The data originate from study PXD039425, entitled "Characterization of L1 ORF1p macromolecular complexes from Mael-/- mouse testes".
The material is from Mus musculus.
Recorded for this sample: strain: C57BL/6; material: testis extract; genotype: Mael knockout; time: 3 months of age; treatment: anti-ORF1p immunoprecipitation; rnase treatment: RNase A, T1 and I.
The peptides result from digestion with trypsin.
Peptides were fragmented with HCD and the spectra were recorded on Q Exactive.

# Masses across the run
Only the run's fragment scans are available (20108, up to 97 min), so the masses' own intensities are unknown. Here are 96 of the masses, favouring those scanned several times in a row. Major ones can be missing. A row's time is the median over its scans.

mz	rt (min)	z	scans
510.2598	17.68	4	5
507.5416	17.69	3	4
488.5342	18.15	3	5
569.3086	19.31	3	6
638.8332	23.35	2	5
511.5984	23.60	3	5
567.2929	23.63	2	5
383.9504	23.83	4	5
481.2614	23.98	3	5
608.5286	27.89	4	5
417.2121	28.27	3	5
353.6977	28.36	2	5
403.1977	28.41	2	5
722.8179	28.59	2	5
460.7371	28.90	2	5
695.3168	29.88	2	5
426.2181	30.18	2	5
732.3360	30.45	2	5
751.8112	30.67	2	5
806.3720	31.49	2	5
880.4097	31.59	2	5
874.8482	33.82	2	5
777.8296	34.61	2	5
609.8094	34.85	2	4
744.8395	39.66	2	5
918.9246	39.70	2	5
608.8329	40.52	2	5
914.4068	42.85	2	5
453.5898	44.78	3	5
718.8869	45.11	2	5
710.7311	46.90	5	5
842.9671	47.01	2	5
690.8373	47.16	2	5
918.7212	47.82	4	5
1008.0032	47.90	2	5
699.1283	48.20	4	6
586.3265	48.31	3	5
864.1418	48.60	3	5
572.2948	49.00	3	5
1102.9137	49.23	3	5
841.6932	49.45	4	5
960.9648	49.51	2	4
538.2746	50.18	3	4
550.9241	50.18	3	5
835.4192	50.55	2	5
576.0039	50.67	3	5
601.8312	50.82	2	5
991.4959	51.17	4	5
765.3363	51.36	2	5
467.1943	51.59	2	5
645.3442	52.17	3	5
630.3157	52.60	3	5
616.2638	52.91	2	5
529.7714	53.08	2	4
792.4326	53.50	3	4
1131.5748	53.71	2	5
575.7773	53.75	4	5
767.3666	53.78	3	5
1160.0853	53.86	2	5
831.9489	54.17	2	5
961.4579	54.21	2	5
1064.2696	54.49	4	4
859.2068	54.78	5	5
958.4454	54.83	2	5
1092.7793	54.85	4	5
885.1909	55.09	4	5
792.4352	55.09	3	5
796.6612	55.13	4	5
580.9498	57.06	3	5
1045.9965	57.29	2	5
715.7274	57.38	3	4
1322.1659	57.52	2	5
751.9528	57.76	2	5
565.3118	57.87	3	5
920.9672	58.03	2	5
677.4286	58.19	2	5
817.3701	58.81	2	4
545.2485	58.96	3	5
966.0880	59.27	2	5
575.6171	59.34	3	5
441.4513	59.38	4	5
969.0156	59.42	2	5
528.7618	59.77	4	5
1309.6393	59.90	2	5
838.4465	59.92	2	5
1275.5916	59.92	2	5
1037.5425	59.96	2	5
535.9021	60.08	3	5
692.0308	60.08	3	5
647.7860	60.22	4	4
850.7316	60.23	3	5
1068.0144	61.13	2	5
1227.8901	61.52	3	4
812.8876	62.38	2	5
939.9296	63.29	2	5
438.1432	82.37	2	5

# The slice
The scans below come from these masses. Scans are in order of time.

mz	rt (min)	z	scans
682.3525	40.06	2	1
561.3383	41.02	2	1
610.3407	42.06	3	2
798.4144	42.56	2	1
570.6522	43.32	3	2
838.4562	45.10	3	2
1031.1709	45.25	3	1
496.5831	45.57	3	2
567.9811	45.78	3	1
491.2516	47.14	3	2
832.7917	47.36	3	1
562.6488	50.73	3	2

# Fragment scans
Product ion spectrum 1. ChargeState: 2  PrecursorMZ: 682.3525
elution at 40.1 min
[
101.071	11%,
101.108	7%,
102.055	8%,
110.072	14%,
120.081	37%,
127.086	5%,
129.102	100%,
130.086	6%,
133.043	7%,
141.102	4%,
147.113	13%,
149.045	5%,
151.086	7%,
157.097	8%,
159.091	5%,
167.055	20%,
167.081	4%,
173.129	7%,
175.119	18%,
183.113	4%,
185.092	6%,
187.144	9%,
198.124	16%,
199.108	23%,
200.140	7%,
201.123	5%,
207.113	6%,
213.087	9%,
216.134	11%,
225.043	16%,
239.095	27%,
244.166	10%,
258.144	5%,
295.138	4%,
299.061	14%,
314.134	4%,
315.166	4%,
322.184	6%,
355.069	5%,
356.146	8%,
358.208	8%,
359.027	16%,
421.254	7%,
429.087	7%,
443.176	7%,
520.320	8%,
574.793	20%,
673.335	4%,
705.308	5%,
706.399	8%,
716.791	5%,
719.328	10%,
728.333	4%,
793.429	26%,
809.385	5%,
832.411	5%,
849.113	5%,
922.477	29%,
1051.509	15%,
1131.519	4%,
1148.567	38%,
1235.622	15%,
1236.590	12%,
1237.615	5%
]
Peak annotations: y1 +R (175.119); y2 +F (322.184); y3 +V (421.254); y4 +V (520.320); y5 +W (706.399); y6 +S (793.429); y7 +E (922.477); y8 +E (1051.509); y9 +P (1148.567); y9^2+ (574.793); y10 +S (1235.622); b2 +KS (216.134); b2-H2O (198.124); b2-NH3 (199.108); a1 (101.108); int(SPE) (314.134); int(PEE) (356.146); int(SPEE) (443.176); immonium E (102.055); immonium F (120.081); immonium W (159.091)
Best hit: KSPEESWVVFR
Confidence in the match: confident, 99%

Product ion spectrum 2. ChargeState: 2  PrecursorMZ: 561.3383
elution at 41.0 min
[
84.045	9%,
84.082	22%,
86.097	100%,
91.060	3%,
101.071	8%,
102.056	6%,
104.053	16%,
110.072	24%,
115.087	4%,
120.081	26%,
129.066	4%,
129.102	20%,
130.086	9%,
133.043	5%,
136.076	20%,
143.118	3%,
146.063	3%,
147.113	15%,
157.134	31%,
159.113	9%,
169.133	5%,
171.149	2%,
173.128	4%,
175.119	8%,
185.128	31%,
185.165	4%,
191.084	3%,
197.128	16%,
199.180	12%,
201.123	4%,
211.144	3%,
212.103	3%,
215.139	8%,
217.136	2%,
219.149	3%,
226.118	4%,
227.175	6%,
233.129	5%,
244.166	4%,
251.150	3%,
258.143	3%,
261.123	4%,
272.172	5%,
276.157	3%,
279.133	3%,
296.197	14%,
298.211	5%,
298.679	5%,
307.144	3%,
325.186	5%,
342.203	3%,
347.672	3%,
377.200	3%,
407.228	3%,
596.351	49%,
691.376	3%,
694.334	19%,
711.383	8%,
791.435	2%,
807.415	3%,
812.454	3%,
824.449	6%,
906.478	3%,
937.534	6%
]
Peak annotations: y1 +R (175.119); y2 +P (272.172); y5 +PQV (596.351); y5^2+ (298.679); y6 +D (711.383); y7 +I (824.449); y8 +L (937.534); b2 +AI (185.128); b3 +L (298.211); a2 (157.134); int(VP-CO) (169.133); int(VP) (197.128); int(IL-CO) (199.180); int(PQ) (226.118); int(IL) (227.175); int(PQV) (325.186); int(LID) (342.203); immonium Q-NH3 (84.045); immonium L/I (86.097); immonium Q (101.071)
Best hit: AILIDPQVPR
Confidence in the match: confident, 99%

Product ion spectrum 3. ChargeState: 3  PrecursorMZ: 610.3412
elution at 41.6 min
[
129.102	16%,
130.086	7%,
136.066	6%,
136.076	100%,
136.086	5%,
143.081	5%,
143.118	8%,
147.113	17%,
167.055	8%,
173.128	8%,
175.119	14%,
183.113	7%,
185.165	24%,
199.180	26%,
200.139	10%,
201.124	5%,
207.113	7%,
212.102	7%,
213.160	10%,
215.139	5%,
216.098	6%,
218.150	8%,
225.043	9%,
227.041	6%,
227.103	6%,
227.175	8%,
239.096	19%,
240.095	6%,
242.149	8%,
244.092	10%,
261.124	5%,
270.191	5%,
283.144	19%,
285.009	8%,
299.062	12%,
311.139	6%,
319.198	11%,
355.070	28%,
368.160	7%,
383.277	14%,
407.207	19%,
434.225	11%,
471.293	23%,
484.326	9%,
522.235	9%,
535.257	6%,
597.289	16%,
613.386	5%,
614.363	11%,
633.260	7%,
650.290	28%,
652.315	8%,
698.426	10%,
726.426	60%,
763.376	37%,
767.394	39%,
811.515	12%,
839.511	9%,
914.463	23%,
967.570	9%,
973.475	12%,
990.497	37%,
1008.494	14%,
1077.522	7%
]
Peak annotations: y1 +R (175.119); y3 +TM (407.207); y4 +D (522.235); y5 +Q (650.290); y6 +I (763.376); y8 +QV (990.497); b2 +RI (270.191); b3 +L (383.277); b4 +T (484.326); b6 +QN (726.426); b7 +I (839.511); b8 +Q (967.570); y5-NH3 (633.260); y8-NH3 (973.475); a6 (698.426); a7 (811.515)
Best hit: RILTQNIQVIQDTMR
Confidence in the match: confident, 99%

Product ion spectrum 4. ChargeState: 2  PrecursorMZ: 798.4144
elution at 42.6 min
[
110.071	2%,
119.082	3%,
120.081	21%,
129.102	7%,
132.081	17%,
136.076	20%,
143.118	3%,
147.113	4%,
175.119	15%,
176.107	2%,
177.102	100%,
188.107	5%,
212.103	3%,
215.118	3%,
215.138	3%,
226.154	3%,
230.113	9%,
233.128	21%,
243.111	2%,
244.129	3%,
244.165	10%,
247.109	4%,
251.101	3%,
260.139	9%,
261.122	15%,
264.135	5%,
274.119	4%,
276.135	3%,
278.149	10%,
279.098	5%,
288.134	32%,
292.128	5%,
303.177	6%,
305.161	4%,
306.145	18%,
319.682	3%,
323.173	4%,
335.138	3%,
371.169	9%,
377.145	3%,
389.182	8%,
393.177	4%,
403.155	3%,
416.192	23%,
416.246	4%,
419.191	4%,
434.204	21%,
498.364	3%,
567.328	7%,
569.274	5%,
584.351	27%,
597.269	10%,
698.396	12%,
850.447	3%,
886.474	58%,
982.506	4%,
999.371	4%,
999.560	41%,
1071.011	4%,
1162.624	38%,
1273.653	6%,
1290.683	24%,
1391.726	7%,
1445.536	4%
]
Peak annotations: y1 +R (175.119); y2 +Q (303.177); y5 +PAL (584.351); y6 +N (698.396); y8 +ST (886.474); y9 +L (999.560); y10 +Y (1162.624); y11 +Q (1290.683); y12 +T (1391.726); b2 +(cam)-FT (306.145); b3 +Q (434.204); b4 +Y (597.269); y5-NH3 (567.328); y11-NH3 (1273.653); b2-H2O (288.134); b3-H2O (416.192); a1 (177.102); a2 (278.149); a4 (569.274); int(NP) (212.103); int(TQ) (230.113); int(QY-CO) (264.135); int(QY) (292.128); int(TQY) (393.177); immonium F (120.081); immonium Y (136.076)
Best hit: (cam)-FTQYLSTNPALQR
Confidence in the match: probable, 85%

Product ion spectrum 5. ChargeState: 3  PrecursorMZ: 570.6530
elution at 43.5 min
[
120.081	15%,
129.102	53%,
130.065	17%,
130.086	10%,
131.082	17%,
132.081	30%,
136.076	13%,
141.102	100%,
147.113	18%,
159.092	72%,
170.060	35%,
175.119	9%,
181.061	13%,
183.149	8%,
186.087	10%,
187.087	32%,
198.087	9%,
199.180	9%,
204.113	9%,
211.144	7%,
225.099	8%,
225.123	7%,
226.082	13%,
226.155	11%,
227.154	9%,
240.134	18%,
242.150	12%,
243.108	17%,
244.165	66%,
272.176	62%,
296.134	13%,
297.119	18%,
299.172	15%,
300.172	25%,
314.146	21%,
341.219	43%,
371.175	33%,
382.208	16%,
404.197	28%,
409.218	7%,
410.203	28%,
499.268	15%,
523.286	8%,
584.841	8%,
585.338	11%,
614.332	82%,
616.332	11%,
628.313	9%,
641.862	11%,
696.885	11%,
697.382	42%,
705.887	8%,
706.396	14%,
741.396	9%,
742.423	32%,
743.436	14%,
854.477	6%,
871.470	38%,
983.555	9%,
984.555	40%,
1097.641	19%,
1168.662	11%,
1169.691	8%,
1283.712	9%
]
Peak annotations: y1 +K (147.113); y2 +P (244.165); y3 +C(cam) (404.197); y5 +PL (614.332); y6 +K (742.423); y7 +E (871.470); y8 +L (984.555); y9 +L (1097.641); y10^2+ +A (584.841); y11^2+ +N (641.862); y12^2+ +Q (705.887); b2 +LW (300.172); y1-H2O (129.102); y1-NH3 (130.086); y2-H2O (226.155); y4-H2O (499.268); y12-H2O^2+ (696.885); y12-NH3^2+ (697.382); a2 (272.176); int(PL-CO) (183.149); int(NA) (186.087); int(PL) (211.144); int(QN) (243.108); int(NAL) (299.172); int(QNA) (314.146); int(PLC(cam)) (371.175); immonium W (159.092); y10^2+ M+1 (585.338)
Best hit: LWQNALLEKPLC(cam)PK
Confidence in the match: confident, 99%

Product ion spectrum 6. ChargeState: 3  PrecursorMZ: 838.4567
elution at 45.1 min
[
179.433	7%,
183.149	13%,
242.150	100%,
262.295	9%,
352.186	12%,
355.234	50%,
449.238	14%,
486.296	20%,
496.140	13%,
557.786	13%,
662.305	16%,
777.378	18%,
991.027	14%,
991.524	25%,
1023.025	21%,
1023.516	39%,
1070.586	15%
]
Peak annotations: y7 (777.378); y19^2+ (1023.025); b2 +LQ (242.150); b3 +L (355.234)
Best hit: LQLLPPIRPPPASEPEP(ox)GTMVEK selected as M+1
Confidence in the match: unlikely, 35%
Other candidates: LQLLPPIRPPPASEPEPGTM(ox)VEK selected as M+1 (unlikely, 25%)
Too few site-determining ions to place the modification firmly.

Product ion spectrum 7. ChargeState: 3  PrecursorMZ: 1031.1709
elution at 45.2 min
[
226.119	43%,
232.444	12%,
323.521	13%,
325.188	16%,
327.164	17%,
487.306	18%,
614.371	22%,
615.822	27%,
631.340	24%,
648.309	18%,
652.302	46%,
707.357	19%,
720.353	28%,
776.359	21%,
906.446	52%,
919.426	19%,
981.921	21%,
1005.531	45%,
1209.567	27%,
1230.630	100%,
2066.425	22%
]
Peak annotations: y8 (720.353); y10 +SV (906.446); y11 +V (1005.531); y13 +PQ (1230.630); y13^2+ (615.822); b6 (652.302); b14-H2O^2+ (776.359); int(QP) (226.119); int(PQV) (325.188)
Best hit: ISEGHQPPQSFFVDYQPQVSVDSASAAAK selected as M+1
Confidence in the match: possible, 55%

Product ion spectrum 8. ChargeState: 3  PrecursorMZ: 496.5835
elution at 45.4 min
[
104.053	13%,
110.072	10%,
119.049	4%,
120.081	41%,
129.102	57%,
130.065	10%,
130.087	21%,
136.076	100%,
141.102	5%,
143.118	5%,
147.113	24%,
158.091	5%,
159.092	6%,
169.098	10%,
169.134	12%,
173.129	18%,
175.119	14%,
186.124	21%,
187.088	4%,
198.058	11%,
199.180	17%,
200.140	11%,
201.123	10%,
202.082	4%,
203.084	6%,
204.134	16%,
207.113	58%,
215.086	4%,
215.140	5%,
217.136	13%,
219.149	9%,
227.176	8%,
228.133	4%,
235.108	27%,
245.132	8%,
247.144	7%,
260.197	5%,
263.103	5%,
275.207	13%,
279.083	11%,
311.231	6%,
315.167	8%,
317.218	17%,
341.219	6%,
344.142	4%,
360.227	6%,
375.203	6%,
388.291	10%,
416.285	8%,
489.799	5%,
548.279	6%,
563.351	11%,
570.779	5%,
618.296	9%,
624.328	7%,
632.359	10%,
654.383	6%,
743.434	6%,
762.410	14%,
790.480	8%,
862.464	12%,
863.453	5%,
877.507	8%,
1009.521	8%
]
Peak annotations: y1 +K (147.113); y2 +K (275.207); y3 +I (388.291); y5 +ED (632.359); y7 +MV (862.464); y8 +M(ox) (1009.521); y9^2+ +M (570.779); b2 +AY (235.108); y1-H2O (129.102); y1-NH3 (130.087); a2 (207.113); int(VED) (344.142); immonium M (104.053); immonium Y (136.076)
Best hit: AYLMM(ox)MVEDIKK
Confidence in the match: likely, 70%
Other candidates: AYLM(ox)MMVEDIKK (unlikely, 15%); AYLMMM(ox)VEDIKK (unlikely, 10%)
Too few site-determining ions to place the modification firmly.
Probably co-isolated: LSNIFVIGK [z=2] - b2 (201.123); y2 (204.134); b3 (315.167); y3 (317.218); y4 (416.285); y7 (790.480)

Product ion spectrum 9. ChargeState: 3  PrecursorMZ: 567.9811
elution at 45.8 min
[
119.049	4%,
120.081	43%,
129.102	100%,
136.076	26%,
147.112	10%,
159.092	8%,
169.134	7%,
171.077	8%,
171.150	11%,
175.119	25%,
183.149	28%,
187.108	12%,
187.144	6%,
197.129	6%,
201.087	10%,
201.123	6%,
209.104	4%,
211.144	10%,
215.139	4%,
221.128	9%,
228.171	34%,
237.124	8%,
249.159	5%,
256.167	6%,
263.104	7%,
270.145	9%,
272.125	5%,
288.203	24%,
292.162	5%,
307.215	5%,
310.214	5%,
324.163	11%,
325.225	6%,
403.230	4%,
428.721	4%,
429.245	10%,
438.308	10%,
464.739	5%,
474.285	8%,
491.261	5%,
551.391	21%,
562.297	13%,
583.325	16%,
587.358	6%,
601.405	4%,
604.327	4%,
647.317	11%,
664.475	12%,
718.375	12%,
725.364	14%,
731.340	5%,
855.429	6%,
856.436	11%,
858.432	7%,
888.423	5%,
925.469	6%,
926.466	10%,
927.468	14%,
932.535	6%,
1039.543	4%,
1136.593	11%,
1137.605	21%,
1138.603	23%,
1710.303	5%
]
Peak annotations: y1 +R (175.119); y2 +I (288.203); y3 +D (403.230); y5 +PM(ox) (647.317); y5^2+ (324.163); b3 +KPV (325.225); b4 +I (438.308); b5 +I (551.391); b6 +I (664.475); y5-CH4SO^2+ (292.162); b3-H2O (307.215); b4-NH3^2+ (211.144); int(PVI) (310.214); immonium F (120.081)
Best hit: KPVIIIFDEPM(ox)DIR
Confidence in the match: confident, 99%

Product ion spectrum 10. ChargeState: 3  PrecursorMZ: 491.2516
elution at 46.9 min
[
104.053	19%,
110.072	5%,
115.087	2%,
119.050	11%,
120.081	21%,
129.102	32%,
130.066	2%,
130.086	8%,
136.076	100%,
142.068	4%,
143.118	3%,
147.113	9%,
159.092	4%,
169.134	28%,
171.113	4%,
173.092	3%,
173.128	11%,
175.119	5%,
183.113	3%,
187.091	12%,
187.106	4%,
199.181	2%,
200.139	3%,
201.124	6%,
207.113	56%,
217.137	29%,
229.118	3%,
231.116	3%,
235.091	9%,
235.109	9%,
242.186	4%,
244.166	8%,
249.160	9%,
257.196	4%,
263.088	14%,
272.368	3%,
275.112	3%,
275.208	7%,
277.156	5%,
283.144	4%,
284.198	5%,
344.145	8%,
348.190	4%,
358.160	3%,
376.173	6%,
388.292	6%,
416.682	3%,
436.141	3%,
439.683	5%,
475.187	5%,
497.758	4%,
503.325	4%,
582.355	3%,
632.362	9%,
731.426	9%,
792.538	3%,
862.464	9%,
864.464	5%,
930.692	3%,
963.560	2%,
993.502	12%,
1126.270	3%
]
Peak annotations: y1 +K (147.113); y2 +K (275.208); y3 +I (388.292); y4 +D (503.325); y5 +E (632.362); y6 +V (731.426); y7 +M (862.464); y8 +M (993.502); b2 +AY (235.109); b3 +L (348.190); y1-H2O (129.102); y1-NH3 (130.086); y2-H2O (257.196); a2 (207.113); int(VE-CO) (201.124); int(VE) (229.118); int(MV) (231.116); int(MM-CO) (235.091); int(IK) (242.186); int(YL-CO) (249.160); int(MM) (263.088); int(YL) (277.156); int(VED) (344.145); int(EDI) (358.160); int(LMM) (376.173); int(MVED) (475.187); immonium M (104.053); immonium Y (136.076)
Best hit: AYLMMMVEDIKK
Confidence in the match: confident, 99%

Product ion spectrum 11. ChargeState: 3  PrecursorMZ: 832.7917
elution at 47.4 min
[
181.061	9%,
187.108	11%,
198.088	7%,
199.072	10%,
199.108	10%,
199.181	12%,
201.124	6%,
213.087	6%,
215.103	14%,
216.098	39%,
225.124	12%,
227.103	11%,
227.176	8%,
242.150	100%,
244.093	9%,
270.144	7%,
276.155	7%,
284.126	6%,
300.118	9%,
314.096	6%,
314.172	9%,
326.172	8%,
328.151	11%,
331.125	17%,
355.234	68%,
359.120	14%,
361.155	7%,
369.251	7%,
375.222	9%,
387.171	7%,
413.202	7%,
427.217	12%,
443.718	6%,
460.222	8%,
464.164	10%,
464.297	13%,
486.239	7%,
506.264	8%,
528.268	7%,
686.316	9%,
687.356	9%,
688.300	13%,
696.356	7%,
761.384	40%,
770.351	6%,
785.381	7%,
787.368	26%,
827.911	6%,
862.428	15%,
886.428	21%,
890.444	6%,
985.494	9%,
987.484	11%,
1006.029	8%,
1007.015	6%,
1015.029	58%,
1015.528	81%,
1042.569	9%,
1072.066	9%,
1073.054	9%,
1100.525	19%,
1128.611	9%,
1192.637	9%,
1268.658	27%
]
Peak annotations: y2 +EK (276.155); y3 +V (375.222); y4 +M (506.264); y7 +PGT (761.384); y8 +E (890.444); y9 +P (987.484); y13^2+ (686.316); y19^2+ (1015.029); b2 +LQ (242.150); b3 +L (355.234); y19-H2O^2+ (1006.029); b2-NH3 (225.124); int(EPG) (284.126); int(PGTM) (387.171); int(PPIR) (464.297); int(PGTMV) (486.239); y19^2+ M+1 (1015.528)
Best hit: LQLLPPIRPPPASEPEPGTMVEK
Confidence in the match: probable, 90%

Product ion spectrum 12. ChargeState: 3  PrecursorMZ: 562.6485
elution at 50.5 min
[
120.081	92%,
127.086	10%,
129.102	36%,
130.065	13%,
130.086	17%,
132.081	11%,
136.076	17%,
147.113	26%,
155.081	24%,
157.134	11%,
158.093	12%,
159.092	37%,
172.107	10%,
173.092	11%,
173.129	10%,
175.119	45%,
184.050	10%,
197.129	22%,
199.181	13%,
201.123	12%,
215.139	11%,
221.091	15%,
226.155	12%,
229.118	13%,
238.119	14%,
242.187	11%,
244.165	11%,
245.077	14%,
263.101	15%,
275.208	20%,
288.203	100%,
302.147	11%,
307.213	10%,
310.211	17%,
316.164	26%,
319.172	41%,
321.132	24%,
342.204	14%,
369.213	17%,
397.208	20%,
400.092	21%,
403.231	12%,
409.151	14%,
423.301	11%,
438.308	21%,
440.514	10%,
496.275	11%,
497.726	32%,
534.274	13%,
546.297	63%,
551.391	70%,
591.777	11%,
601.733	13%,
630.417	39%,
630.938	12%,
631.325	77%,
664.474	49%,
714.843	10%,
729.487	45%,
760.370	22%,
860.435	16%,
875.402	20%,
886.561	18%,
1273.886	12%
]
Compared with scan 9, the neutral mass is about 16.00 Da lighter. The peaks in common include that scan's b4, b5, b6, y1, y2 and y3. Moved by the same mass, divided by the ion's charge: scan 9's y5 to 631.325, y5^2+ to 316.164.
Peak annotations: y1 +R (175.119); y2 +I (288.203); y3 +D (403.231); y4 +M (534.274); y5 +P (631.325); y5^2+ (316.164); y6 +E (760.370); y7 +D (875.402); b2 +KP (226.155); b4 +VI (438.308); b5 +I (551.391); b6 +I (664.474); y1-NH3 (158.093); b3-H2O (307.213); int(PVI) (310.211); immonium F (120.081)
Best hit: KPVIIIFDEPMDIR
Confidence in the match: confident, 99%

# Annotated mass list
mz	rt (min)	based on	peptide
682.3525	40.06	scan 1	KSPEESWVVFR
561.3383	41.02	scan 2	AILIDPQVPR
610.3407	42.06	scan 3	RILTQNIQVIQDTMR
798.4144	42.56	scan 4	(cam)-FTQYLSTNPALQR
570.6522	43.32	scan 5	LWQNALLEKPLC(cam)PK
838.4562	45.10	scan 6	LQLLPPIRPPPASEPEP(ox)GTMVEK selected as M+1 (only a guess)
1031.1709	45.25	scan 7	ISEGHQPPQSFFVDYQPQVSVDSASAAAK selected as M+1 (uncertain)
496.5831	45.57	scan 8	AYLMM(ox)MVEDIKK (site uncertain)
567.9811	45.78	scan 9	KPVIIIFDEPM(ox)DIR
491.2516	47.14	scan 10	AYLMMMVEDIKK
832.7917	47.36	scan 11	LQLLPPIRPPPASEPEPGTMVEK
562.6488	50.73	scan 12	KPVIIIFDEPMDIR